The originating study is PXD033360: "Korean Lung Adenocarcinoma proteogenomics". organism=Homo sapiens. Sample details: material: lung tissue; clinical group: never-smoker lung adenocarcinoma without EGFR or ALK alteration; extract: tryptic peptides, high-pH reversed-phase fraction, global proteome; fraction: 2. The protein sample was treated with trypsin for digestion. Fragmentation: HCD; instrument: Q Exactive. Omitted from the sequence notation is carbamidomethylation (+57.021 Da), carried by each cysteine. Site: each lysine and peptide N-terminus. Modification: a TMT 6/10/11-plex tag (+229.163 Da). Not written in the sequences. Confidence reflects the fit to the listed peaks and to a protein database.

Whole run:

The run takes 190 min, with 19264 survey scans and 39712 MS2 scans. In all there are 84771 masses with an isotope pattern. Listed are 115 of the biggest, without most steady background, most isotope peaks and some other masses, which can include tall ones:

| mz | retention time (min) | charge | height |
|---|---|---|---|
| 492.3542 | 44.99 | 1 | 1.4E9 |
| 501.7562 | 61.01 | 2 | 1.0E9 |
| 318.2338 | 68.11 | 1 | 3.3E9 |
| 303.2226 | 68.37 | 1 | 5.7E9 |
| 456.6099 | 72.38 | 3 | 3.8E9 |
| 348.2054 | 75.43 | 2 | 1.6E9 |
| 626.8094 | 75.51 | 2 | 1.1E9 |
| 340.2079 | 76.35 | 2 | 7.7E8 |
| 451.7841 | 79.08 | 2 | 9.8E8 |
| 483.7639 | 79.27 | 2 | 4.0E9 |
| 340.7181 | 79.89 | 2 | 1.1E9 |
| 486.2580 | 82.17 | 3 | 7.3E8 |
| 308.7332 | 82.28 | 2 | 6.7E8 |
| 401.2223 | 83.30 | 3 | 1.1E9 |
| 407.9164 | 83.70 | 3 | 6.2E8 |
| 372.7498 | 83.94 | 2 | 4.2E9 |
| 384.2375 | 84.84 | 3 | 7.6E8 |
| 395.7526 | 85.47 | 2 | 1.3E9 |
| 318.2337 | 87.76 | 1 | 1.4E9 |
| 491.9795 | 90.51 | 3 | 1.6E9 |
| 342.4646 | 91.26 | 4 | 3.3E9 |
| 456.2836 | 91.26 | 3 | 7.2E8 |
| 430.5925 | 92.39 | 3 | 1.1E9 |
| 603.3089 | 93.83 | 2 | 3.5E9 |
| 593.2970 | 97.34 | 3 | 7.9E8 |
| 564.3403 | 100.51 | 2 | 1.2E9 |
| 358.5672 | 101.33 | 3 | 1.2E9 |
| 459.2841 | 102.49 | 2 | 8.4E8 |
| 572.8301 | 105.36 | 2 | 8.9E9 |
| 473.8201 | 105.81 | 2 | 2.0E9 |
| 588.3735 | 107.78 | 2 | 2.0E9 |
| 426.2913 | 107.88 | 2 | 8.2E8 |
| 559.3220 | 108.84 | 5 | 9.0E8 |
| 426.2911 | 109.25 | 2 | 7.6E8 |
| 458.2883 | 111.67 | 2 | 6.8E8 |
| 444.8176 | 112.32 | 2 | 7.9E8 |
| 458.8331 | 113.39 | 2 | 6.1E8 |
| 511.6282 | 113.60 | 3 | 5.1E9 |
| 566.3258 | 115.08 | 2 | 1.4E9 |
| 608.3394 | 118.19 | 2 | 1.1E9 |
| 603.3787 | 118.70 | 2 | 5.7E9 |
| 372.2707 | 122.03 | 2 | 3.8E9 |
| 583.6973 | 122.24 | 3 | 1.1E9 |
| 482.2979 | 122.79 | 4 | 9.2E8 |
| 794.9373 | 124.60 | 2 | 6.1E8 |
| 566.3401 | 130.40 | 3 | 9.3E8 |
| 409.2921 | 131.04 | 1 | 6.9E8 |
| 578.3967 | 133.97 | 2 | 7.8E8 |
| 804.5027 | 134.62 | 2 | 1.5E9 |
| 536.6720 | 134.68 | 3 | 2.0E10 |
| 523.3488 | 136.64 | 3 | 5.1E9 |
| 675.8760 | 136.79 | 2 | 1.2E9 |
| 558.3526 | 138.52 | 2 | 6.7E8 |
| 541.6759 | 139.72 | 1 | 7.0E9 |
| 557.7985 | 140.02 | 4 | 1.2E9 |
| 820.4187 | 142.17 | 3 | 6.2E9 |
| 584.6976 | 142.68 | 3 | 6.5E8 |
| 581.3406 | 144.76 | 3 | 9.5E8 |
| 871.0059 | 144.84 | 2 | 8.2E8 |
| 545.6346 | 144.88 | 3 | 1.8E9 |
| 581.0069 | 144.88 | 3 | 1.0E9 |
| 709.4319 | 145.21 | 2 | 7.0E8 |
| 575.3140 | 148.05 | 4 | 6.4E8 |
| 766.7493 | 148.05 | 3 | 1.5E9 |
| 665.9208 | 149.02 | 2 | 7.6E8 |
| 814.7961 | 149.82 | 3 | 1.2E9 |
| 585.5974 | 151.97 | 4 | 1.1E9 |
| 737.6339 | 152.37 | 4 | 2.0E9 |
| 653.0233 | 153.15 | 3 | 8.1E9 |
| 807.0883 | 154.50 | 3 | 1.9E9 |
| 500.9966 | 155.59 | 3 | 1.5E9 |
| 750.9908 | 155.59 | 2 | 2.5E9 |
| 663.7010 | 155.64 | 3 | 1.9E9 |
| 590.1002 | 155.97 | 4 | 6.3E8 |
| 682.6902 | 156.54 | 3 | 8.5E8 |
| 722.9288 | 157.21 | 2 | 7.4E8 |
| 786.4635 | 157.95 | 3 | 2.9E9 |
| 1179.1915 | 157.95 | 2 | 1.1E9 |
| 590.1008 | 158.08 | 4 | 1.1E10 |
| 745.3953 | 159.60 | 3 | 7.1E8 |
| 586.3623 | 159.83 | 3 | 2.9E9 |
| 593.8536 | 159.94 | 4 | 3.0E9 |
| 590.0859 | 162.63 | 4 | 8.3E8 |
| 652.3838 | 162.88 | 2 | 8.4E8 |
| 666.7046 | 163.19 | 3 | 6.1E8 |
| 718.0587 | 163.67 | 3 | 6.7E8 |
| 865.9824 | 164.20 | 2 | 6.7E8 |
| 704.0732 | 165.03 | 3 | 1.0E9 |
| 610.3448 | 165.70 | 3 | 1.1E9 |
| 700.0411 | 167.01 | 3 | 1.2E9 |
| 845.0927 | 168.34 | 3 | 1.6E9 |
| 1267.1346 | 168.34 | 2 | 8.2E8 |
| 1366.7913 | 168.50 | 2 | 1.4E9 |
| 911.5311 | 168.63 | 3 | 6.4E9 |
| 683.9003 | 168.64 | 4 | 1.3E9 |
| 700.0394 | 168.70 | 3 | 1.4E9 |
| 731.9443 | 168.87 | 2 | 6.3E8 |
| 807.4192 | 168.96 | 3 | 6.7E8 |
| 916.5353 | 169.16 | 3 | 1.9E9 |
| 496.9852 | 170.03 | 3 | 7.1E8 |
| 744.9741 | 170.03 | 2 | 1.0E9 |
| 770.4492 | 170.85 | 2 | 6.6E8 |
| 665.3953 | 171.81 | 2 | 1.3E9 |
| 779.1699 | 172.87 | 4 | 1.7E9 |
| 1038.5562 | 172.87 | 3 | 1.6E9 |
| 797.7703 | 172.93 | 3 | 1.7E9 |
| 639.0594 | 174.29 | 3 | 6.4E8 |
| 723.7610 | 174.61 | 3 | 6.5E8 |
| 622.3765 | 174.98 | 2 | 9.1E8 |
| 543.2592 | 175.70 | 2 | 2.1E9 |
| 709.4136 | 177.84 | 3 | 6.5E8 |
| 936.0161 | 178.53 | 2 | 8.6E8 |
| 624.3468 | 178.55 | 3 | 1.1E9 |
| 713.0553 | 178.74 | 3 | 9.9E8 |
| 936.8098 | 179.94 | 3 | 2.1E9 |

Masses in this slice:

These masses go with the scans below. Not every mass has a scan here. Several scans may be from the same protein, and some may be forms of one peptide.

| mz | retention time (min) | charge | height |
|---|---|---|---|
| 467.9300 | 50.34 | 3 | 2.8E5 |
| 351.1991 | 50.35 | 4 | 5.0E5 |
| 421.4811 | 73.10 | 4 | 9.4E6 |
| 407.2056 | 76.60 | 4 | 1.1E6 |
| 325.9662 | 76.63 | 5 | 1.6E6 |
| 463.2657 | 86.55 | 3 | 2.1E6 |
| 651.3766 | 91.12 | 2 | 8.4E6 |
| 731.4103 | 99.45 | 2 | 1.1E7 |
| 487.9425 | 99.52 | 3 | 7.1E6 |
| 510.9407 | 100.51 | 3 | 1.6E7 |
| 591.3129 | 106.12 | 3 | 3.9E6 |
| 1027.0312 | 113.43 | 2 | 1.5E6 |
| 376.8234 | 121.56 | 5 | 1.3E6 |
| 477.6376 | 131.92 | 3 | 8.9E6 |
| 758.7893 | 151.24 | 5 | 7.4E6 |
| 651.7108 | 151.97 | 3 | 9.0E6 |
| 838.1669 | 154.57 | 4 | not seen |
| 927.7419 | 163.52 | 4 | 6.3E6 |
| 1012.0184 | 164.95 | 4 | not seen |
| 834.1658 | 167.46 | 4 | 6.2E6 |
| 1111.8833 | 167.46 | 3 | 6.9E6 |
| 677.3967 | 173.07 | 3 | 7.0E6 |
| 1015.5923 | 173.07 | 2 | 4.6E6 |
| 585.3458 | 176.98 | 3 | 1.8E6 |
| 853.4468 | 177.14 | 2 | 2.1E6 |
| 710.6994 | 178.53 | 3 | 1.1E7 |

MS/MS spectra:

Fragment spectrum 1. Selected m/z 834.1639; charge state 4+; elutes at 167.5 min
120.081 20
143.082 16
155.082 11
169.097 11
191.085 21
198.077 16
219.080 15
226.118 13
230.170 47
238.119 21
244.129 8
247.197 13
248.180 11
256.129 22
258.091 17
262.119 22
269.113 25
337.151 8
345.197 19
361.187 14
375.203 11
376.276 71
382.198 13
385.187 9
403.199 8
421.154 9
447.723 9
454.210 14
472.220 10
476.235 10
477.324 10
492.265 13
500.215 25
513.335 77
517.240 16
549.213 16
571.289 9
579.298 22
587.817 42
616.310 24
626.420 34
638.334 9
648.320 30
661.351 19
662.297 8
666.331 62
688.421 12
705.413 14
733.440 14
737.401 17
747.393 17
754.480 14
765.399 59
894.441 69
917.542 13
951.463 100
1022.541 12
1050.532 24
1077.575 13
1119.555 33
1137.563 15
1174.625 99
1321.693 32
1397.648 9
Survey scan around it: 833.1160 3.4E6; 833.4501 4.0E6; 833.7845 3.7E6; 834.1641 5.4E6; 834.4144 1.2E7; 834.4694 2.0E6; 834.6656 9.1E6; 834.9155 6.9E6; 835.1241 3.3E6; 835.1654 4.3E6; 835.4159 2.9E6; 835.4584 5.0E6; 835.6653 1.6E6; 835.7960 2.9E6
Peak labels: y1 +K at 376.276, y2 +H at 513.335, y3 +L at 626.420, y4 +Q at 754.480, y5 +Y at 917.542, y6 +C at 1077.575, y7 +P at 1174.625, y7(2+) at 587.817, y8 +F at 1321.693, y8(2+) at 661.351, b1 +D at 345.197, b2 +F at 492.265, b3 +S at 579.298, b4 +S at 666.331, b5 +V at 765.399, b6 +E at 894.441, b7 +G at 951.463, b8 +V at 1050.532, b9 +S at 1137.563, b11 +ME at 1397.648, b4-H2O at 648.320, b5-H2O at 747.393, b9-H2O at 1119.555, a4 at 638.334, a5 at 737.401, a8 at 1022.541, PG internal at 155.082, SM-CO internal at 191.085, SM internal at 219.080, GVS-H2O internal at 226.118, PGT-H2O internal at 238.119, GVS internal at 244.129, PGT internal at 256.129, PC internal at 258.091, FN internal at 262.119, FNV internal at 361.187, PGTF internal at 403.199, PCY internal at 421.154, PGTFN internal at 517.240, PCYQ internal at 549.213, PGTFNV internal at 616.310, PCYQL internal at 662.297, Imm-F at 120.081, cleaved tag at 230.170
Candidate peptides:
- DFSSVEGVSMEPGTFNVFPCYQLHK - 0.99
Source protein: Collagen alpha-1(XIV) chain (COL14A1, Q05707)

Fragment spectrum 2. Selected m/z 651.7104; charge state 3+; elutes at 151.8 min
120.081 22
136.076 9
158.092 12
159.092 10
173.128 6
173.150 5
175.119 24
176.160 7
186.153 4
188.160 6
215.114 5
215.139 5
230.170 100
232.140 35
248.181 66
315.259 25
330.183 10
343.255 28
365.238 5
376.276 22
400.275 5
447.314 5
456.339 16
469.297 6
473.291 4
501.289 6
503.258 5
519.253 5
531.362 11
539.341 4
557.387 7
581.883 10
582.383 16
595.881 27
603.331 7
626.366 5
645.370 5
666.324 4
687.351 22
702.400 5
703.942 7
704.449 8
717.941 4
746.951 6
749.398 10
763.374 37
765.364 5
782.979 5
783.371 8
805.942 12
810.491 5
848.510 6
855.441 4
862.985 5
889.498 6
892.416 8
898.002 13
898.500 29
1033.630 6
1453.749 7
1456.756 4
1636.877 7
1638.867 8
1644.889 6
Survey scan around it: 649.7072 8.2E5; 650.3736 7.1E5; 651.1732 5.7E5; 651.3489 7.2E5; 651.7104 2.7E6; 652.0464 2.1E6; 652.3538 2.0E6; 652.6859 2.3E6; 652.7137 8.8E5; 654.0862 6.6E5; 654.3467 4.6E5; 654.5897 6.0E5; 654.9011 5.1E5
Peak labels: y1 +R at 175.119, y2 +G at 232.140, y5 +GTE at 519.253, y6 +F at 666.324, y7 +P at 763.374, y8 +E at 892.416, y11(2+) +TFK at 749.398, y12(2+) +L at 805.942, b1 +I at 343.255, b2 +L at 456.339, b3 +T at 557.387, b4 +F at 704.449, b5(2+) +K at 531.362, b6(2+) +E at 595.881, b8(2+) +PF at 717.941, y1-NH3 at 158.092, y2-NH3 at 215.114, a1 at 315.259, Imm-F at 120.081, cleaved tag at 230.170
Candidate peptides:
- ILTFKEPFGTEGR - 0.99
Source protein: Glucose-6-phosphate 1-dehydrogenase (G6PD, P11413)

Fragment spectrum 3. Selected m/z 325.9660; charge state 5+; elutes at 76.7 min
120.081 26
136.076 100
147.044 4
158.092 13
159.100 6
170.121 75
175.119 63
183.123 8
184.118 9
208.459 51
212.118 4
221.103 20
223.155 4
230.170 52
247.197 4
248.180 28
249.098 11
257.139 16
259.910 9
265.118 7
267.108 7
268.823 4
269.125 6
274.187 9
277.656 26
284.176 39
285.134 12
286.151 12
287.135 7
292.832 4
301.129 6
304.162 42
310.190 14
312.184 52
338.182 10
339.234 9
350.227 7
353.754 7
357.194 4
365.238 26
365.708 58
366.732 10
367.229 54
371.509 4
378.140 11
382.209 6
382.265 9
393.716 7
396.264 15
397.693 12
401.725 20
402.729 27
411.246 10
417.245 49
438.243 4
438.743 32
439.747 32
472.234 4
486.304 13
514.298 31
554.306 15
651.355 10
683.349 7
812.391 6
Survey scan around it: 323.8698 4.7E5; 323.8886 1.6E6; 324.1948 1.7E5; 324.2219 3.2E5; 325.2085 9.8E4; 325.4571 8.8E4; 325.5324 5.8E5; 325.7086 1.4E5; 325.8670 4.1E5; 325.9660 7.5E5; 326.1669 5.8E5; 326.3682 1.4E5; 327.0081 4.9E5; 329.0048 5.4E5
Peak labels: y1 +R at 175.119, y2 +E at 304.162, y3 +L at 417.245, y4 +H at 554.306, y4(2+) at 277.656, y5 +E at 683.349, y6 +E at 812.391, y8(3+) +HY at 371.509, b1 +H at 367.229, b1(2+) at 184.118, b2 +F at 514.298, b3 +H at 651.355, b5(2+) +YE at 472.234, y1-NH3 at 158.092, y2-H2O at 286.151, y2-NH3 at 287.135, y6-H2O(2+) at 397.693, a1 at 339.234, a2 at 486.304, EH-H2O internal at 249.098, FH-CO internal at 257.139, EH internal at 267.108, FH internal at 285.134, HY internal at 301.129, Imm-F at 120.081, Imm-Y at 136.076, cleaved tag at 230.170
Candidate peptides:
- HFHYEEHLER - 0.99
Source protein: Regulator of cell cycle RGCC (RGCC, Q9H4X1)

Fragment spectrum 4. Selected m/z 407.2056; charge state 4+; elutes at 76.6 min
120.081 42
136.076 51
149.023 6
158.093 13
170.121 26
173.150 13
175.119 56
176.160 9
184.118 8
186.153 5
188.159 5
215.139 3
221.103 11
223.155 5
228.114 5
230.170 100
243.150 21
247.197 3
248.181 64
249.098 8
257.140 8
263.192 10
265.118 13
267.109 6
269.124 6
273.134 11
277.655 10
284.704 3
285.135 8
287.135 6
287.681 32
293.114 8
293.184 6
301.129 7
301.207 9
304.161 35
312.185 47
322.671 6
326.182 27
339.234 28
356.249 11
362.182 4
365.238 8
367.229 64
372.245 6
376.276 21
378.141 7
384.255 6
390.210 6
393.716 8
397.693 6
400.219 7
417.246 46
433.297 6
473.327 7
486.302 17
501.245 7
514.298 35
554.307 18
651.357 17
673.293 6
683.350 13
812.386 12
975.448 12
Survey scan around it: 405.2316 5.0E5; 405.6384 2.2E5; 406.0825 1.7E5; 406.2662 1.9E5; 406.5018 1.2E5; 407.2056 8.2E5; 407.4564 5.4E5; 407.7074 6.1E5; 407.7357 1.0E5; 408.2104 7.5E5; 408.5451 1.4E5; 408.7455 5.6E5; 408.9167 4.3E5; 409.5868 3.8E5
The same neutral mass as scan 3, in a different charge state and at about the same time. The peaks in common include that scan's b3, y1, y2, y3, y4, y4(2+), y5 and y6.
Peak labels: y1 +R at 175.119, y2 +E at 304.161, y3 +L at 417.246, y4 +H at 554.307, y4(2+) at 277.655, y5 +E at 683.350, y6 +E at 812.386, y7 +Y at 975.448, b1 +H at 367.229, b1(2+) at 184.118, b2 +F at 514.298, b3 +H at 651.357, b3(2+) at 326.182, y1-NH3 at 158.093, y2-NH3 at 287.135, y3-NH3 at 400.219, y6-H2O(2+) at 397.693, a1 at 339.234, a2 at 486.302, EH-H2O internal at 249.098, FH-CO internal at 257.140, YE-CO internal at 265.118, EH internal at 267.109, HY-CO internal at 273.134, FH internal at 285.135, YE internal at 293.114, HY internal at 301.129, Imm-F at 120.081, Imm-Y at 136.076, cleaved tag at 230.170
Candidate peptides:
- HFHYEEHLER - 0.99
Source protein: Regulator of cell cycle RGCC (RGCC, Q9H4X1)

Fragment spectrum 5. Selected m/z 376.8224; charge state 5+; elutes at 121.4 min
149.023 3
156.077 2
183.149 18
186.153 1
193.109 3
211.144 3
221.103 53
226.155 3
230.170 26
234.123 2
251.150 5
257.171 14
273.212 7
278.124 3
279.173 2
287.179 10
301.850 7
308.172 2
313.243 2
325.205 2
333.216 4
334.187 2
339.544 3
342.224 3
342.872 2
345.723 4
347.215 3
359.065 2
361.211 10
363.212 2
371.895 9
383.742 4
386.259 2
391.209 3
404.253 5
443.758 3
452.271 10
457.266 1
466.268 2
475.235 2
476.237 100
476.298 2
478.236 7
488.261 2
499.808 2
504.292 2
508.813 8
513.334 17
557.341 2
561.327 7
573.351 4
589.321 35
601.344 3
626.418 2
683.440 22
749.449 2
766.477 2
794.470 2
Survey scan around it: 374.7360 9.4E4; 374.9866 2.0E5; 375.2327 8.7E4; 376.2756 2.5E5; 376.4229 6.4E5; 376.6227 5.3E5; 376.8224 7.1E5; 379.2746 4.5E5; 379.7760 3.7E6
Peak labels: y2 +HK at 513.334, y2(2+) at 257.171, y3 +L at 626.418, y4 +G at 683.440, y4(2+) at 342.224, b1 +M at 361.211, b2 +D at 476.237, b3 +L at 589.321, y5-CH4SO at 766.477, a1 at 333.216, a3 at 561.327, LP-CO internal at 183.149, LP internal at 211.144, LH internal at 251.150, GLH internal at 308.172, cleaved tag at 230.170
Candidate peptides:
- MDLLPLHM[Oxidation]GLHK isolated at M+1 - 0.80
- MDLLP[Oxidation]LHMGLHK isolated at M+1 - 0.05
Localization is not certain.
Source protein: Protein-glutamine gamma-glutamyltransferase 2 (TGM2, P21980)

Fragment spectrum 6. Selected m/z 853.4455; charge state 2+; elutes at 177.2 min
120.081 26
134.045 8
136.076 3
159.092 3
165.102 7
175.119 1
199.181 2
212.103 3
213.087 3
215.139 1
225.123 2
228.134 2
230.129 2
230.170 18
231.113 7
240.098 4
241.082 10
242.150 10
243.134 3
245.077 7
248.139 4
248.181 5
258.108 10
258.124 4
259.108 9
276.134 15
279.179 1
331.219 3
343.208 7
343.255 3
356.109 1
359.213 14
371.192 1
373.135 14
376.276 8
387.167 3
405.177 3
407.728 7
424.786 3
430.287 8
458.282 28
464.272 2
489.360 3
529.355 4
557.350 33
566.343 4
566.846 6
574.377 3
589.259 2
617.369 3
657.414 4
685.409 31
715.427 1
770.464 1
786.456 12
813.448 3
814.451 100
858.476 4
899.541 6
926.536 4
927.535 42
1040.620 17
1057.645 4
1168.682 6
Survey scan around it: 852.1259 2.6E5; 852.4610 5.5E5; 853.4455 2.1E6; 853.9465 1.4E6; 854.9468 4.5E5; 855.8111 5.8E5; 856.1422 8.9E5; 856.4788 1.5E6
Peak labels: y1 +D at 134.045, b1 +E at 359.213, b2 +V at 458.282, b3 +V at 557.350, b4 +Q at 685.409, b5 +E at 814.451, b6 +I at 927.535, b7 +L at 1040.620, b8 +Q at 1168.682, y2-H2O at 245.077, y3-H2O at 373.135, a1 at 331.219, a2 at 430.287, a3 at 529.355, a4 at 657.414, a5 at 786.456, a6 at 899.541, EI-CO internal at 215.139, EI-H2O internal at 225.123, VQ internal at 228.134, QE-H2O internal at 240.098, LQ internal at 242.150, EI internal at 243.134, QF-CO internal at 248.139, QE internal at 258.108, QF internal at 276.134, QEI internal at 371.192, FQE-H2O internal at 387.167, FQE internal at 405.177, Imm-F at 120.081, cleaved tag at 230.170
Candidate peptides:
- EVVQEILQFQED - 0.99
Source protein: Periplakin (PPL, O60437)

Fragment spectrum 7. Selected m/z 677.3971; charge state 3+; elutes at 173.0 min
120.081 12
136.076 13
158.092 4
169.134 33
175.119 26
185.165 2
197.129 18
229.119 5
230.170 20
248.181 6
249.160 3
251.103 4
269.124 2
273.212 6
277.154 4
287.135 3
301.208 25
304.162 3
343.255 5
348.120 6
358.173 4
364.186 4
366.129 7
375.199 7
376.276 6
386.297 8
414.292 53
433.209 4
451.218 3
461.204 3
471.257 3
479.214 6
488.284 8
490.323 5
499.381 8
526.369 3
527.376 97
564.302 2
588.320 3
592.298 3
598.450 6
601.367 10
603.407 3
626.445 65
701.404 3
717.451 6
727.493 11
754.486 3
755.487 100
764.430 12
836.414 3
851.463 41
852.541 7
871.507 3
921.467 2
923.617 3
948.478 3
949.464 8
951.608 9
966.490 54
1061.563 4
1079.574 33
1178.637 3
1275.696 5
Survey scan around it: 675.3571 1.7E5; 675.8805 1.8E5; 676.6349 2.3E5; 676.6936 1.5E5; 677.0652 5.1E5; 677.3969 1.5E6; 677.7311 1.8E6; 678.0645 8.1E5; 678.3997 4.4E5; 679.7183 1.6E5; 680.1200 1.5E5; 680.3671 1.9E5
Peak labels: y1 +R at 175.119, y2 +E at 304.162, y3 +A at 375.199, y4 +L at 488.284, y5 +L at 601.367, y6 +Y at 764.430, y7 +S at 851.463, y8 +N[Deamidated] at 966.490, y9 +I at 1079.574, y10 +V at 1178.637, y11 +P at 1275.696, b1 +A at 301.208, b2 +L at 414.292, b3 +L at 527.376, b4 +V at 626.445, b5 +E at 755.487, b6 +P at 852.541, b7 +V at 951.608, y1-NH3 at 158.092, y2-NH3 at 287.135, y3-NH3 at 358.173, y4-NH3 at 471.257, y8-H2O at 948.478, y8-NH3 at 949.464, y9-H2O at 1061.563, a1 at 273.212, a2 at 386.297, a3 at 499.381, a4 at 598.450, a5 at 727.493, a7 at 923.617, PV-CO internal at 169.134, PV internal at 197.129, VE internal at 229.119, YL-CO internal at 249.160, SY internal at 251.103, YL internal at 277.154, N[Deamidated]SY-H2O internal at 348.120, SYL internal at 364.186, N[Deamidated]SY internal at 366.129, IN[Deamidated]SY internal at 479.214, Imm-Y at 136.076, cleaved tag at 230.170
Candidate peptides:
- ALLVEPVIN[Deamidated]SYLLAER - 0.99
Source protein: Protein-glutamine gamma-glutamyltransferase 2 (TGM2, P21980)

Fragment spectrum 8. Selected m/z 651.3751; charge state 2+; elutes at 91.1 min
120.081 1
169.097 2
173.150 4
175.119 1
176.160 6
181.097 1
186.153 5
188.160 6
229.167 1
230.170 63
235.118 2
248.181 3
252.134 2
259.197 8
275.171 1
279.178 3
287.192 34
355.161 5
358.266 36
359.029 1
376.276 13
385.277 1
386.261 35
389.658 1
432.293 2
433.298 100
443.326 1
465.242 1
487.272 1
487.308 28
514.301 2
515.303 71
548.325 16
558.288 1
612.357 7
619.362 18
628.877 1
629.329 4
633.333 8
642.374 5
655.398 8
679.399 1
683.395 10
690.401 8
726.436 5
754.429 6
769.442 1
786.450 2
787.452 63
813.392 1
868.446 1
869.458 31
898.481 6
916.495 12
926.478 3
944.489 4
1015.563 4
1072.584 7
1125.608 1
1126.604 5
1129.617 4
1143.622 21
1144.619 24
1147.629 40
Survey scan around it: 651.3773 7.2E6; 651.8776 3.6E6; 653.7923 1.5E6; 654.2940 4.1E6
Peak labels: y1 +K at 376.276, y2 +G at 433.298, y3 +D at 548.325, y4 +A at 619.362, y5 +A at 690.401, y6 +P at 787.452, y7 +E at 916.495, y8 +V at 1015.563, b1 +G at 287.192, b2 +V at 386.261, b3 +E at 515.303, b4 +P at 612.357, b5 +A at 683.395, b6 +A at 754.429, b7 +D at 869.458, b8 +G at 926.478, y6-H2O at 769.442, y7-H2O at 898.481, a1 at 259.197, a2 at 358.266, a3 at 487.308, a5 at 655.398, a6 at 726.436, precursor-H2O(2+) at 642.374, PA internal at 169.097, PAAD internal at 355.161, cleaved tag at 230.170
Candidate peptides:
- GVEPAADGK - 0.99
Source protein: Large ribosomal subunit protein eL28 (RPL28, P46779)

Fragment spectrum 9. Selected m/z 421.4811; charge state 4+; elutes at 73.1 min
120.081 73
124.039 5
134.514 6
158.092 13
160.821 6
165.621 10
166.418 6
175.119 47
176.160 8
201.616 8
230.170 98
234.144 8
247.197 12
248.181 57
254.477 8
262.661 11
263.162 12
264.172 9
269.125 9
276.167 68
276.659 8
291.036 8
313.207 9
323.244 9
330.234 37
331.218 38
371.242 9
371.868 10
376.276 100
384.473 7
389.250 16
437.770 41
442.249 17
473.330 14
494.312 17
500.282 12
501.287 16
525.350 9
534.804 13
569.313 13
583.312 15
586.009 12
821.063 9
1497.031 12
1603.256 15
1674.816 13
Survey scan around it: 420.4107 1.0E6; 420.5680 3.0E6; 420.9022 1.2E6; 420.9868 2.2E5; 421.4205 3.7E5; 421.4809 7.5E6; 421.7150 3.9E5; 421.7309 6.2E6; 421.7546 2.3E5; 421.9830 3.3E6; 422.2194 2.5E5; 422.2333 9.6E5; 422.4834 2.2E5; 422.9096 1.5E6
Peak labels: none
Candidate peptides: unidentified

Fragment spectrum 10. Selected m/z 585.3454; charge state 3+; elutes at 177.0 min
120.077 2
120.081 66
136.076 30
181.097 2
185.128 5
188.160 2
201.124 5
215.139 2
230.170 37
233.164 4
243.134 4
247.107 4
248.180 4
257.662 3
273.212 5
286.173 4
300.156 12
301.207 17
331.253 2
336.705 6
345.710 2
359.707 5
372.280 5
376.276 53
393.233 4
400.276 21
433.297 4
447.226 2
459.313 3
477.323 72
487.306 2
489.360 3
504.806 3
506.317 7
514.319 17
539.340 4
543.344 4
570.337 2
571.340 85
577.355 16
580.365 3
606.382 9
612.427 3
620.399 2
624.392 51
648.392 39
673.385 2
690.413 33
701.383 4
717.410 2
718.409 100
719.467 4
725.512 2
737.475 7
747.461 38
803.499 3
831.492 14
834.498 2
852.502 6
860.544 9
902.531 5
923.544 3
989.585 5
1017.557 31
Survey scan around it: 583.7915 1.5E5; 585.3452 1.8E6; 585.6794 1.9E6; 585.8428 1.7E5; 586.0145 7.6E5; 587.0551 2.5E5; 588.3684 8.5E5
Peak labels: y1 +K at 376.276, y2 +T at 477.323, y3 +F at 624.392, y4 +L at 737.475, y5 +D at 852.502, y6 +A at 923.544, b1 +A at 301.207, b2 +V at 400.276, b3 +N at 514.319, b4 +G at 571.340, b5 +F at 718.409, b6 +L at 831.492, b7 +A at 902.531, b8 +D at 1017.557, y2-H2O at 459.313, y3-H2O at 606.382, y4-H2O at 719.467, y5-H2O at 834.498, b5-NH3 at 701.383, a1 at 273.212, a2 at 372.280, a4 at 543.344, a5 at 690.413, a6 at 803.499, LA internal at 185.128, LAD internal at 300.156, FLAD internal at 447.226, Imm-F at 120.081, cleaved tag at 230.170
Candidate peptides:
- AVNGFLADLFTK - 0.99
Source protein: GATOR1 complex protein DEPDC5 (DEPDC5, O75140)

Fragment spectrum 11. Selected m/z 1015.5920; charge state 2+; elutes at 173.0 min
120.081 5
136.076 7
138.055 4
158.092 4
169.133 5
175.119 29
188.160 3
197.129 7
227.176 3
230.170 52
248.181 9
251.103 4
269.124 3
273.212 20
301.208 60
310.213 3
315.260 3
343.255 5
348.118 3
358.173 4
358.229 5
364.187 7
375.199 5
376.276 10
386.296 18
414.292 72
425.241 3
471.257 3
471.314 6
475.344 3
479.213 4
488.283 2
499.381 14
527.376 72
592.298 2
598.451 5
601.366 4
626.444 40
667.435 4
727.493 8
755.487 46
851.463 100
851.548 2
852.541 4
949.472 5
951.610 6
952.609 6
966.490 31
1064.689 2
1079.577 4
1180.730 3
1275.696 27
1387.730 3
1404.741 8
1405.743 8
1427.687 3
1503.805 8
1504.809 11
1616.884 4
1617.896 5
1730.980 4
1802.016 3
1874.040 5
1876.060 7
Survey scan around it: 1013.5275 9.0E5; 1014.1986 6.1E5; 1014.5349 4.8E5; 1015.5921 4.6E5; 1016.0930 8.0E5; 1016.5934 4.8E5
Same neutral mass as scan 7, in a different charge state and at about the same time. Recurring here: scan 7's y1, y3, y4, y5, y7, y8, y9 and y11.
Peak labels: y1 +R at 175.119, y3 +AE at 375.199, y4 +L at 488.283, y5 +L at 601.366, y7 +SY at 851.463, y8 +N[Deamidated] at 966.490, y9 +I at 1079.577, y11 +PV at 1275.696, y12 +E at 1404.741, y13 +V at 1503.805, y14 +L at 1616.884, b1 +A at 301.208, b2 +L at 414.292, b3 +L at 527.376, b4 +V at 626.444, b5 +E at 755.487, b6 +P at 852.541, b7 +V at 951.610, b8 +I at 1064.689, y1-NH3 at 158.092, y3-NH3 at 358.173, y4-NH3 at 471.257, y8-NH3 at 949.472, a1 at 273.212, a2 at 386.296, a3 at 499.381, a4 at 598.451, a5 at 727.493, PV-CO internal at 169.133, PV internal at 197.129, LL internal at 227.176, SY internal at 251.103, PVI internal at 310.213, SYL internal at 364.187, VEPV internal at 425.241, IN[Deamidated]SY internal at 479.213, Imm-Y at 136.076, cleaved tag at 230.170, b7 M+1 at 952.609, y12 M+1 at 1405.743, y13 M+1 at 1504.809, y14 M+1 at 1617.896
Candidate peptides:
- ALLVEPVIN[Deamidated]SYLLAER - 0.99
Source protein: Protein-glutamine gamma-glutamyltransferase 2 (TGM2, P21980)

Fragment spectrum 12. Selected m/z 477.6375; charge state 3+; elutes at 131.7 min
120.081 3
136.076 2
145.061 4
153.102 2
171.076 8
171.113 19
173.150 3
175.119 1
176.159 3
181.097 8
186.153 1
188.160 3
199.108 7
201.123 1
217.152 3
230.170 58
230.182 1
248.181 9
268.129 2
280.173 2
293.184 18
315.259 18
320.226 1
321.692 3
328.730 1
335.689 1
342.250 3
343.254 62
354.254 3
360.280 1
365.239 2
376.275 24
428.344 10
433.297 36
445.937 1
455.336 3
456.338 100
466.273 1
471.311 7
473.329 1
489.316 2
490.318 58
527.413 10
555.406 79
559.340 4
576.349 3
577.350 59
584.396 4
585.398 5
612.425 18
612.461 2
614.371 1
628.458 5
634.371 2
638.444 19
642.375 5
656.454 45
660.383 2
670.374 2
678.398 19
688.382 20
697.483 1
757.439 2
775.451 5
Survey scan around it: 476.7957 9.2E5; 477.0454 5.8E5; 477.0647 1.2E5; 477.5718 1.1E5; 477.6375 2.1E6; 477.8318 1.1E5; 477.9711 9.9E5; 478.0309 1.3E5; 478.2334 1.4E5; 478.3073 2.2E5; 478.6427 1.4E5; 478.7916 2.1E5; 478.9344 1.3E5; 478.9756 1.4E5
Peak labels: y1 +K at 376.275, y2 +G at 433.297, y2(2+) at 217.152, y3 +G at 490.318, y4 +S at 577.350, y5 +T at 678.398, y6 +P at 775.451, b1 +L at 343.254, b2 +L at 456.338, b3 +V at 555.406, b4 +T at 656.454, y4-H2O at 559.340, y4-H2O(2+) at 280.173, y5-H2O at 660.383, y6-H2O at 757.439, b4-H2O at 638.444, a1 at 315.259, a2 at 428.344, a3 at 527.413, a4 at 628.458, SG internal at 145.061, TP-CO internal at 171.113, TP-H2O internal at 181.097, TP internal at 199.108, VT internal at 201.123, cleaved tag at 230.170
Candidate peptides:
- LLVTPTSGGK - 0.99
Source protein: Collagen alpha-1(XIV) chain (COL14A1, Q05707)

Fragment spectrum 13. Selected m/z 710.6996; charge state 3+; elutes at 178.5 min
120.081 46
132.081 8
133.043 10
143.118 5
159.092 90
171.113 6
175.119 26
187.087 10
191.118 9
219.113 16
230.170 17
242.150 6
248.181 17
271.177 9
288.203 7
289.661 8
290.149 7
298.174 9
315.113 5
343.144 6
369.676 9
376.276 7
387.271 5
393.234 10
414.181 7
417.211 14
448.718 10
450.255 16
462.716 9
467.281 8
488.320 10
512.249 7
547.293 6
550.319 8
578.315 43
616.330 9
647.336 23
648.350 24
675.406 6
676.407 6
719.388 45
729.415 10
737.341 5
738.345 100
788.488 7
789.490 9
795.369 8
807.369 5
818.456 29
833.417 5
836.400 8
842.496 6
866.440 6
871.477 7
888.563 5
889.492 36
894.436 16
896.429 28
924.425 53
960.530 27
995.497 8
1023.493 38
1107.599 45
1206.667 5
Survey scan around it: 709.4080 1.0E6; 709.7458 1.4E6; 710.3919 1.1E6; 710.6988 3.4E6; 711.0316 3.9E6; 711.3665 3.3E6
Peak labels: y1 +R at 175.119, y2 +L at 288.203, y3 +V at 387.271, y4 +T at 488.320, y5 +C at 648.350, y6 +A at 719.388, y7 +V at 818.456, y8 +A at 889.492, y9 +A at 960.530, y10 +F at 1107.599, y11 +V at 1206.667, b1 +Y at 393.234, b2 +G at 450.255, b3 +Q at 578.315, b4 +C at 738.345, b5 +W at 924.425, b6 +V at 1023.493, y2-NH3 at 271.177, y8-H2O at 871.477, a3 at 550.319, a5 at 896.429, a6 at 995.497, AV-CO internal at 143.118, AV internal at 171.113, FA-CO internal at 191.118, FA internal at 219.113, AAV internal at 242.150, FAA internal at 290.149, Imm-F at 120.081, Imm-C(cam) at 133.043, Imm-W at 159.092, cleaved tag at 230.170
Candidate peptides:
- YGQCWVFAAVACTVLR - 0.99
Source protein: Protein-glutamine gamma-glutamyltransferase 2 (TGM2, P21980)

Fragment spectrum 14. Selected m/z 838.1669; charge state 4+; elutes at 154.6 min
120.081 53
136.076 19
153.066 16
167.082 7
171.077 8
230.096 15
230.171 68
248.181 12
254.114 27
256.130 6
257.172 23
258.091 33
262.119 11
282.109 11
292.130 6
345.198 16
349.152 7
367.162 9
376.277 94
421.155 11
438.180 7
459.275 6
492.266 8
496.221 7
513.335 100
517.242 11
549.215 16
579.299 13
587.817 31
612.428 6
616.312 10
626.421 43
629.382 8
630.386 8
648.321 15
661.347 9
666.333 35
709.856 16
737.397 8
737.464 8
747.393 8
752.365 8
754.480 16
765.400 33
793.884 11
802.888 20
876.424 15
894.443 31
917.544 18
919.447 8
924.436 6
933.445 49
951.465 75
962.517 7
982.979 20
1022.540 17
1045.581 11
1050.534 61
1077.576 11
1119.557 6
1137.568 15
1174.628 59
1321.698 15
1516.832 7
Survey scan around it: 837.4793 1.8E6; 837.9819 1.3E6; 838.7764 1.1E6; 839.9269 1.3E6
Compared with scan 1, the neutral mass is about 16.01 Da heavier. The peaks in common include scan 1's y3, y4, y5, y6, y7, y7(2+), y8 and y8(2+).
Peak labels: y1 +K at 376.277, y2 +H at 513.335, y2(2+) at 257.172, y3 +L at 626.421, y4 +Q at 754.480, y5 +Y at 917.544, y5(2+) at 459.275, y6 +C at 1077.576, y7 +P at 1174.628, y7(2+) at 587.817, y8 +F at 1321.698, y8(2+) at 661.347, b1 +D at 345.198, b2 +F at 492.266, b3 +S at 579.299, b4 +S at 666.333, b5 +V at 765.400, b6 +E at 894.443, b7 +G at 951.465, b8 +V at 1050.534, b9 +S at 1137.568, b4-H2O at 648.321, b5-H2O at 747.393, b9-H2O at 1119.557, a8 at 1022.540, PC-CO internal at 230.096, PGT internal at 256.130, PC internal at 258.091, FN internal at 262.119, YQ internal at 292.130, PCY internal at 421.155, PGTFN internal at 517.242, PCYQ internal at 549.215, PGTFNV internal at 616.312, Imm-F at 120.081, Imm-Y at 136.076, cleaved tag at 230.171
Candidate peptides:
- DFSSVEGVSM[Oxidation]EPGTFNVFPCYQLHK - 0.90
Source protein: Collagen alpha-1(XIV) chain (COL14A1, Q05707)

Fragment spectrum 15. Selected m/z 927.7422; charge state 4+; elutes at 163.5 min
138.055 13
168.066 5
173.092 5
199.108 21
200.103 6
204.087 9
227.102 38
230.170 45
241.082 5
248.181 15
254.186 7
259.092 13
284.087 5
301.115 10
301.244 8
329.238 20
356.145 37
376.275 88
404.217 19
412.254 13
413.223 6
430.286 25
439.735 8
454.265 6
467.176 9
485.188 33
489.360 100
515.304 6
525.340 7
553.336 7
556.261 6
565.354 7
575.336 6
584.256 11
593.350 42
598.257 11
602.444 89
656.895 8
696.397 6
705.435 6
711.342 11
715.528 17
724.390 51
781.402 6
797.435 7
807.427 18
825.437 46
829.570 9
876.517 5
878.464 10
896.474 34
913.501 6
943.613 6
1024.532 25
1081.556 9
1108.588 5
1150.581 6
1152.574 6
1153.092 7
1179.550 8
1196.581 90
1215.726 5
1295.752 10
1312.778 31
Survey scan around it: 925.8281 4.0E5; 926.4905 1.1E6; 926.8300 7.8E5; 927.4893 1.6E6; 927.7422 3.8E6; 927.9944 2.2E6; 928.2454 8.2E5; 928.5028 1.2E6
Peak labels: y1 +K at 376.275, y2 +L at 489.360, y3 +L at 602.444, y4 +L at 715.528, y5 +N at 829.570, y6 +N at 943.613, y9 +GSQ at 1215.726, y10 +P at 1312.778, y10(2+) at 656.895, b1 +V at 329.238, b2 +T at 430.286, b3 +Y at 593.350, b4 +M at 724.390, b5 +T at 825.437, b6 +A at 896.474, b7 +Q at 1024.532, b8 +G at 1081.556, b9 +D at 1196.581, y10-NH3 at 1295.752, b3-H2O at 575.336, b5-H2O at 807.427, b6-H2O at 878.464, b9-NH3 at 1179.550, a1 at 301.244, a3 at 565.354, a4 at 696.397, TA internal at 173.092, PE-CO internal at 199.108, AQ internal at 200.103, PE internal at 227.102, EE-H2O internal at 241.082, EE internal at 259.092, QGD internal at 301.115, PEE internal at 356.145, PEEE internal at 485.188, PEEEV internal at 584.256, PGSQNN internal at 598.257, cleaved tag at 230.170
Candidate peptides:
- VTYMTAQGDPEEEVIGTVM[Oxidation]VPGSQNNLLLK - 0.70
- VTYMTAQGDP[Oxidation]EEEVIGTVMVPGSQNNLLLK - 0.20
Localization is not certain.
Source protein: Collagen alpha-1(XIV) chain (COL14A1, Q05707)

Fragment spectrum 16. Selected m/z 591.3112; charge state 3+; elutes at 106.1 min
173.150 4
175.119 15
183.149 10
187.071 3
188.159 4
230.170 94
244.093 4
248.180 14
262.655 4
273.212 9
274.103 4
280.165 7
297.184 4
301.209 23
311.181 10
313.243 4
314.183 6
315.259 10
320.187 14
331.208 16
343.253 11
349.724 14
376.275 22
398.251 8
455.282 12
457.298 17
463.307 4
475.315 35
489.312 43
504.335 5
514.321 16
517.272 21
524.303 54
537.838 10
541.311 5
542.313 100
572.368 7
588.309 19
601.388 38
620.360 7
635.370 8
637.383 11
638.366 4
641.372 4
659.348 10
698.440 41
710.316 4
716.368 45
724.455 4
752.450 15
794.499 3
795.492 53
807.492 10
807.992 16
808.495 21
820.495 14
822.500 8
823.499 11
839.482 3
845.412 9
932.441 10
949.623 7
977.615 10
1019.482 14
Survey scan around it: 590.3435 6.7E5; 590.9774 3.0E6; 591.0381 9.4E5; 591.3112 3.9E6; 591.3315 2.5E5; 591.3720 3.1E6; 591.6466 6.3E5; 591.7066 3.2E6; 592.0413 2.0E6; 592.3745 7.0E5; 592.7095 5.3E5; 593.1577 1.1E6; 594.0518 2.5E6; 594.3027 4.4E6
Peak labels: y1 +R at 175.119, y3 +GV at 331.208, y5 +GE at 517.272, y6 +A at 588.309, y7 +A at 659.348, y8 +G at 716.368, y9 +E at 845.412, y10 +S at 932.441, y11 +S at 1019.482, b1 +A at 301.209, b3 +PG at 455.282, b4 +S at 542.313, b6 +PL at 752.450, b7 +S at 839.482, y3-NH3 at 314.183, b4-H2O at 524.303, a1 at 273.212, a4 at 514.321, a6 at 724.455, GEG internal at 244.093, SEG internal at 274.103, cleaved tag at 230.170
Candidate peptides:
- APGSPLSSEGAAGEGVR isolated at M+1 - 0.99
Source protein: CapZ-interacting protein (RCSD1, Q6JBY9)

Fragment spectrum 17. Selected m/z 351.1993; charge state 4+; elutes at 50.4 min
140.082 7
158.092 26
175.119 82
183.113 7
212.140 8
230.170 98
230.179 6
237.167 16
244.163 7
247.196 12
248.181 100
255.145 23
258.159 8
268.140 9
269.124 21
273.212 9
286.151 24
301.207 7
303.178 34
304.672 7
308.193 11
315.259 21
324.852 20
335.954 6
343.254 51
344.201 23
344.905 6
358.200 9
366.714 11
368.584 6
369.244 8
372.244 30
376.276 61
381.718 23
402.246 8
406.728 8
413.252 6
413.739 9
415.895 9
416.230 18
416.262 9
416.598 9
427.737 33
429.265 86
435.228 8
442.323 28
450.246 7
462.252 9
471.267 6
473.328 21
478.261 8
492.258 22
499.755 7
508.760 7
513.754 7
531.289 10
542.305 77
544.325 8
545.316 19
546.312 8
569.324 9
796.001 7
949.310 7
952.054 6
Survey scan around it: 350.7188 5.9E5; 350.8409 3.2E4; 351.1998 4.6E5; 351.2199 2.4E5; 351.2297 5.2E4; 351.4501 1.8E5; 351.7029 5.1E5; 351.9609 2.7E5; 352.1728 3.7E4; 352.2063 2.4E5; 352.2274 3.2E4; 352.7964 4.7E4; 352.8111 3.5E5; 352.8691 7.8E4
Peak labels: y1 +R at 175.119, y2 +Q at 303.178, y3 +V at 402.246, y4 +E at 531.289, y5(2+) +R at 344.201, y8(2+) +EAE at 508.760, b2(2+) +RE at 258.159, b4(2+) +AE at 358.200, y1-NH3 at 158.092, y2-NH3 at 286.151, y7-H2O(2+) at 435.228, y8-H2O(2+) at 499.755, b3-NH3 at 569.324, b5-NH3(2+) at 427.737, b6-NH3(2+) at 492.258, cleaved tag at 230.170
Candidate peptides:
- REAEREVQR - 0.99
Source protein: Periplakin (PPL, O60437)

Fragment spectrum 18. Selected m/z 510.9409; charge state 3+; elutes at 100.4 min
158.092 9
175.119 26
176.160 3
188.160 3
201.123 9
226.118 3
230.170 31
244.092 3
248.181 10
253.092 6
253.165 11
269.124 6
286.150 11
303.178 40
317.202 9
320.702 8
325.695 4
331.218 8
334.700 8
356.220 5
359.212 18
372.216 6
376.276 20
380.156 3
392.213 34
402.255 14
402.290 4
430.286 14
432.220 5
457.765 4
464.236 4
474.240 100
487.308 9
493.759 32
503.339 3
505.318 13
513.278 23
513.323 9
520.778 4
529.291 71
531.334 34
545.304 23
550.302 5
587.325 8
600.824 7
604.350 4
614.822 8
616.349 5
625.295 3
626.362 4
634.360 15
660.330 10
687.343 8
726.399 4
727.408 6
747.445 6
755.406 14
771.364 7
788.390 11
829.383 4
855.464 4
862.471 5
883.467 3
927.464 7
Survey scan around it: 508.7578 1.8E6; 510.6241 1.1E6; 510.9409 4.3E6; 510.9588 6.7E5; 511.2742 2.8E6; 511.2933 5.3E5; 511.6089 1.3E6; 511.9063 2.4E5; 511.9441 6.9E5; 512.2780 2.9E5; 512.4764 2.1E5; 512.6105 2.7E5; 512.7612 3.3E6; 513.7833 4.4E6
Peak labels: y1 +R at 175.119, y2 +Q at 303.178, y3 +E at 432.220, y4 +L at 545.304, y5 +D at 660.330, y6 +Q at 788.390, y8(2+) +IR at 529.291, b1 +E at 359.212, b2 +D at 474.240, b3 +I at 587.325, b4(2+) +R at 372.216, b6(2+) +QD at 493.759, b7(2+) +L at 550.302, b8(2+) +E at 614.822, y1-NH3 at 158.092, y2-NH3 at 286.150, y6-NH3 at 771.364, y7-NH3 at 927.464, y7-NH3(2+) at 464.236, y8-NH3(2+) at 520.778, b4-NH3 at 726.399, a1 at 331.218, QD internal at 244.092, DIRQ internal at 513.278, cleaved tag at 230.170
Candidate peptides:
- EDIRQDLEQR - 0.99
Source protein: Gasdermin-B (GSDMB, Q8TAX9)

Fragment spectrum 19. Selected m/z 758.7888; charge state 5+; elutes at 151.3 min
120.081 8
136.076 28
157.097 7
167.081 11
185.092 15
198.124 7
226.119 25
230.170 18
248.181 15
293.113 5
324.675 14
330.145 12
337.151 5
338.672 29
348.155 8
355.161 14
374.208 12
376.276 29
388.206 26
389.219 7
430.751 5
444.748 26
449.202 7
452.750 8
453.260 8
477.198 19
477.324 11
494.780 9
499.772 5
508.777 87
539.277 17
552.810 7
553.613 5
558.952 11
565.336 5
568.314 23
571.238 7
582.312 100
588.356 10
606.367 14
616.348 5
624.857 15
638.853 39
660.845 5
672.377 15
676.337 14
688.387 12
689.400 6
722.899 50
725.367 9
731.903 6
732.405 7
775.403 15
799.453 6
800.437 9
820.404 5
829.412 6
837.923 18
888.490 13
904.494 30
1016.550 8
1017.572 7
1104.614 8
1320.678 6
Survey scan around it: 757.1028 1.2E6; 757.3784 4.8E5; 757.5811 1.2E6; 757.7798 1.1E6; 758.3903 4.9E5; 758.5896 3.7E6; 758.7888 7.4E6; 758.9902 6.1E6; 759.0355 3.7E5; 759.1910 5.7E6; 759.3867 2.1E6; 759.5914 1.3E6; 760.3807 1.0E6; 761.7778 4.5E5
Peak labels: y1 +K at 376.276, y2 +T at 477.324, y3 +E at 606.367, b3 +GHD at 539.277, b4 +H at 676.337, b4(2+) at 338.672, b4(3+) at 226.119, b5 +V at 775.403, b5(2+) at 388.206, b6 +L at 888.490, b6(2+) at 444.748, b7 +Q at 1016.550, b7(2+) at 508.777, b8(2+) +F at 582.312, b9(2+) +L at 638.853, b10(2+) +V at 688.387, b11(2+) +S at 731.903, y3-H2O at 588.356, y4-CH4SO at 689.400, y6-CH4SO at 904.494, y7-CH4SO at 1017.572, y8-CH4SO at 1104.614, y10-CH4SO at 1320.678, b7-H2O(2+) at 499.772, b11-H2O(2+) at 722.899, PS-CO internal at 157.097, PS-H2O internal at 167.081, PS internal at 185.092, YE internal at 293.113, PSY-H2O internal at 330.145, EPQ-H2O internal at 337.151, PSY internal at 348.155, EPQ internal at 355.161, LQF internal at 389.219, PSYE internal at 477.198, PQETD internal at 571.238, Imm-F at 120.081, Imm-Y at 136.076, cleaved tag at 230.170, b11(2+) M+1 at 732.405
Candidate peptides:
- GHDHVLQFLVSIPSYEPQETDSLSQM[Oxidation]ETK - 0.90
Source protein: Periplakin (PPL, O60437)

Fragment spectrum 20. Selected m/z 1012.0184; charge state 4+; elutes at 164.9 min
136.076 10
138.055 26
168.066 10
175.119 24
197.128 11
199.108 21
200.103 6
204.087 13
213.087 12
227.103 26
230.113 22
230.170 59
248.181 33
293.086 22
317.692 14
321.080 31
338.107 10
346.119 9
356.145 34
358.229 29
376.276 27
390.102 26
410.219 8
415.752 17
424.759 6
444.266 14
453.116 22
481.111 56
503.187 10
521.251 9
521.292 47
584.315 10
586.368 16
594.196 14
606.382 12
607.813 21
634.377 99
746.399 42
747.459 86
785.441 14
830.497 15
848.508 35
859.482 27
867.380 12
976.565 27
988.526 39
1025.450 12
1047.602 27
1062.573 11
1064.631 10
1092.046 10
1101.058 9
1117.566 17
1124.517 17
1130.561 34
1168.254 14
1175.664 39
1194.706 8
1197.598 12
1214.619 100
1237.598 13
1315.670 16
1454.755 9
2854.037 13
Peak labels: y1 +R at 175.119, y5 at 586.368, y6 +C at 746.399, y7 +I at 859.482, y8 +E at 988.526, y9 +E at 1117.566, y10 +P at 1214.619, y10(2+) at 607.813, y11 +T at 1315.670, b1 +Q at 358.229, b2 +Y at 521.292, b3 +L at 634.377, b4 +L at 747.459, b5 +T at 848.508, b6 +Q at 976.565, b7 +A at 1047.602, b8 +Q at 1175.664, y10-NH3 at 1197.598, b5-H2O at 830.497, b17-NH3(2+) at 1092.046, b24-H2O(2+) at 1454.755, a3 at 606.382, TP internal at 199.108, QA internal at 200.103, PE internal at 227.103, TQ internal at 230.113, CAN internal at 346.119, PEE internal at 356.145, Imm-Y at 136.076, cleaved tag at 230.170
Candidate peptides:
- QYLLTQAQPGPWEYHSAVLTSQTPEEICANIIR isolated at M+2 - 0.95
Source protein: GTPase Era, mitochondrial (ERAL1, O75616)

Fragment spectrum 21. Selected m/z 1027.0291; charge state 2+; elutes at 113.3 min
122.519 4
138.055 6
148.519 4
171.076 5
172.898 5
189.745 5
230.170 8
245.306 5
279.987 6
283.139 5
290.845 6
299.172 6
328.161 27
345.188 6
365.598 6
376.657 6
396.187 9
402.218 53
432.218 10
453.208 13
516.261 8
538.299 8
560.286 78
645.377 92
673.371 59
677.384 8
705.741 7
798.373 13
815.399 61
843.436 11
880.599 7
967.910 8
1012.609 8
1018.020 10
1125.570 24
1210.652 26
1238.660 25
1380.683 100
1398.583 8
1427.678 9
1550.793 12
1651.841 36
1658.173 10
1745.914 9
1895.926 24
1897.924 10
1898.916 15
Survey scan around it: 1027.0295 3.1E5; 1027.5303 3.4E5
Peak labels: y3 +P[Oxidation]GR at 345.188, y4 +S at 432.218, y9 at 815.399, y15 at 1380.683, y17 +GL at 1550.793, y18 +T at 1651.841, b2 +GD at 402.218, b4 +TG at 560.286, b5 +L at 673.371, b7 +P[Oxidation]G at 843.436, b10 +PQG at 1125.570, b11 +I at 1238.660, y3-NH3 at 328.161, y9-NH3 at 798.373, a5 at 645.377, precursor-H2O(2+) at 1018.020, P[Oxidation]G internal at 171.076, GPQ internal at 283.139, QGI internal at 299.172, P[Oxidation]GPQ internal at 396.187, P[Oxidation]GPQG internal at 453.208, cleaved tag at 230.170
Candidate peptides:
- GDTGLP[Oxidation]GPQGIP[Oxidation]GGVGSP[Oxidation]GR - 0.40
- none of these - 0.60
Source protein: Collagen alpha-1(XIV) chain (COL14A1, Q05707), if the peptide is right

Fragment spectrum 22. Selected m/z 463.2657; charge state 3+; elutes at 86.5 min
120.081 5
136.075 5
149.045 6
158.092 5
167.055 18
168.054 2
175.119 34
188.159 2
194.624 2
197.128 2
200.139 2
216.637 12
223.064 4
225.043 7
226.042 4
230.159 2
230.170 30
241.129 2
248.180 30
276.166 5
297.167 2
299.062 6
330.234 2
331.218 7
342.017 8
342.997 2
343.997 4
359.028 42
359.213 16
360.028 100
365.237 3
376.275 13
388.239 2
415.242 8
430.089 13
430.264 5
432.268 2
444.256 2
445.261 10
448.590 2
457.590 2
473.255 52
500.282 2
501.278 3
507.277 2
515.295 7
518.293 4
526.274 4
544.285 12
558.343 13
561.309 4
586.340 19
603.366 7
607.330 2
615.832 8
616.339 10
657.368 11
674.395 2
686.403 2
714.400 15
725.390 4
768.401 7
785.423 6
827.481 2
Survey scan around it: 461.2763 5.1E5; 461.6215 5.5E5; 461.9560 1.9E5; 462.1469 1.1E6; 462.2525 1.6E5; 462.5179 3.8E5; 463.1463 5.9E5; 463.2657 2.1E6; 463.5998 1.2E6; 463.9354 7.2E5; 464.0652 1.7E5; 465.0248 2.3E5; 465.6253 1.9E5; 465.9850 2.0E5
Peak labels: y1 +R at 175.119, y2 +R at 331.218, y3 +T at 432.268, y3(2+) at 216.637, y4 +E at 561.309, y5 +L at 674.395, y8(2+) +NLQ at 515.295, b1 +Q[Deamidated] at 359.213, b2 +N at 473.255, b3 +L at 586.340, b4 +Q at 714.400, b5 +L at 827.481, y1-NH3 at 158.092, y3-NH3 at 415.242, y4-NH3 at 544.285, y5-NH3 at 657.368, y6-NH3 at 785.423, a2 at 445.261, a3 at 558.343, a4 at 686.403, precursor-NH3(3+) at 457.590, LETR internal at 500.282, cleaved tag at 230.170
Candidate peptides:
- Q[Deamidated]NLQLETRR - 0.98
Source protein: Periplakin (PPL, O60437)

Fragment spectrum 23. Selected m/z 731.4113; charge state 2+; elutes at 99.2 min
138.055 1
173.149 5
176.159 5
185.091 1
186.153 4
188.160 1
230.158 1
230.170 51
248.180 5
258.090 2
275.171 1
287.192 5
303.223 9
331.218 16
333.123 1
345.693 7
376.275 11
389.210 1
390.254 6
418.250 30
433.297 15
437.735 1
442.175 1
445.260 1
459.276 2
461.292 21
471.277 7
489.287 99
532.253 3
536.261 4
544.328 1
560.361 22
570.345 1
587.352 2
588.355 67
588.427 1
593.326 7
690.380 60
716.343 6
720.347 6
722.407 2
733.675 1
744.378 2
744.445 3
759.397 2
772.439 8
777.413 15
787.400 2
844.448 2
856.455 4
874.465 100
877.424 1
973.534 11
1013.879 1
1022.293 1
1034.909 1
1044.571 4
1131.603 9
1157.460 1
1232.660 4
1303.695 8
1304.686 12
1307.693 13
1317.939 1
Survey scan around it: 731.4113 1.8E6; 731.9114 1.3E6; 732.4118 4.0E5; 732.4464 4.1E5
Peak labels: y1 +K at 376.275, y2 +G at 433.297, y3 +C at 593.326, y4 +P at 690.380, y5 +S at 777.413, y5(2+) at 389.210, y6 +P at 874.465, y6(2+) at 437.735, y7 +V at 973.534, y8 +A at 1044.571, y9 +S at 1131.603, b1 +T at 331.218, b2 +S at 418.250, b3 +A at 489.287, b4 +V at 588.355, b6 +PS at 772.439, y5-H2O at 759.397, y6-H2O at 856.455, b3-H2O at 471.277, b4-H2O at 570.345, a1 at 303.223, a2 at 390.254, a3 at 461.292, a4 at 560.361, a6 at 744.445, precursor-H2O(2+) at 722.407, PS internal at 185.091, PC internal at 258.090, PSPC internal at 442.175, cleaved tag at 230.170
Candidate peptides:
- TSAVPSPCGK - 0.99
Source protein: Very long-chain specific acyl-CoA dehydrogenase, mitochondrial (ACADVL, P49748)

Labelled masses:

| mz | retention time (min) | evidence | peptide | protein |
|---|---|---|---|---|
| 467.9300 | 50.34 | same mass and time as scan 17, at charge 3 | REAEREVQR | PPL |
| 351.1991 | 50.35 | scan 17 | REAEREVQR | PPL |
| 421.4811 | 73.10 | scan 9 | not assigned | - |
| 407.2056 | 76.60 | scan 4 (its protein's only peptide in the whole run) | HFHYEEHLER | RGCC (rests on one peptide) |
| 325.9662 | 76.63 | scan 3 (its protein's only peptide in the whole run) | HFHYEEHLER | RGCC (rests on one peptide) |
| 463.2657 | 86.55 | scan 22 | Q[Deamidated]NLQLETRR | PPL |
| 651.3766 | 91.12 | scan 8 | GVEPAADGK | RPL28 |
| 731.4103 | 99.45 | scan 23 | TSAVPSPCGK | ACADVL |
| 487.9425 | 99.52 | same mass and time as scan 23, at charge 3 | TSAVPSPCGK | ACADVL |
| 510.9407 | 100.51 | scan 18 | EDIRQDLEQR | GSDMB |
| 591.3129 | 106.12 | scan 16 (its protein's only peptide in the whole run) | APGSPLSSEGAAGEGVR isolated at M+1 | RCSD1 (rests on one peptide) |
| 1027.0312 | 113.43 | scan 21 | GDTGLP[Oxidation]GPQGIP[Oxidation]GGVGSP[Oxidation]GR (only a guess) | COL14A1, if the peptide is right |
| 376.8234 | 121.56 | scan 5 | MDLLPLHM[Oxidation]GLHK isolated at M+1 (site uncertain) | TGM2 |
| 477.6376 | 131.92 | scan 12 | LLVTPTSGGK | COL14A1 |
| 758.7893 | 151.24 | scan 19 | GHDHVLQFLVSIPSYEPQETDSLSQM[Oxidation]ETK | PPL |
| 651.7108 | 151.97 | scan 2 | ILTFKEPFGTEGR | G6PD |
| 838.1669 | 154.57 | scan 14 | DFSSVEGVSM[Oxidation]EPGTFNVFPCYQLHK | COL14A1 |
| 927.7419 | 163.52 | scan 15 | VTYMTAQGDPEEEVIGTVM[Oxidation]VPGSQNNLLLK (site uncertain) | COL14A1 |
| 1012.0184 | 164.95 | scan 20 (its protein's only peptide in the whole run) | QYLLTQAQPGPWEYHSAVLTSQTPEEICANIIR isolated at M+2 | ERAL1 (rests on one peptide) |
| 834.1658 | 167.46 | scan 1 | DFSSVEGVSMEPGTFNVFPCYQLHK | COL14A1 |
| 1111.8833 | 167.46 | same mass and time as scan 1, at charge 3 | DFSSVEGVSMEPGTFNVFPCYQLHK | COL14A1 |
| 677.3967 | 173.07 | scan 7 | ALLVEPVIN[Deamidated]SYLLAER | TGM2 |
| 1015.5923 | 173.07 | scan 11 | ALLVEPVIN[Deamidated]SYLLAER | TGM2 |
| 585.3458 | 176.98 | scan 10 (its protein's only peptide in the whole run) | AVNGFLADLFTK | DEPDC5 (rests on one peptide) |
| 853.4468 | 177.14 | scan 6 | EVVQEILQFQED | PPL |
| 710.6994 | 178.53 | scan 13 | YGQCWVFAAVACTVLR | TGM2 |

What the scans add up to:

- Scans 1, 12, 14 and 15: 3 peptides of Collagen alpha-1(XIV) chain (COL14A1, Q05707). These scans cover residues 62-71, 767-796 and 1242-1266 of its 1796 residues. Scan 21 may belong here too.
- Scans 5, 7, 11 and 13: 3 peptides of Protein-glutamine gamma-glutamyltransferase 2 (TGM2, P21980). These scans cover residues 274-289, 565-580 and 652-663 of its 687 residues.
- Scans 6, 17, 19 and 22: 4 peptides of Periplakin (PPL, O60437). These scans cover residues 738-766, 1290-1301, 1414-1422 and 1573-1581 of its 1756 residues.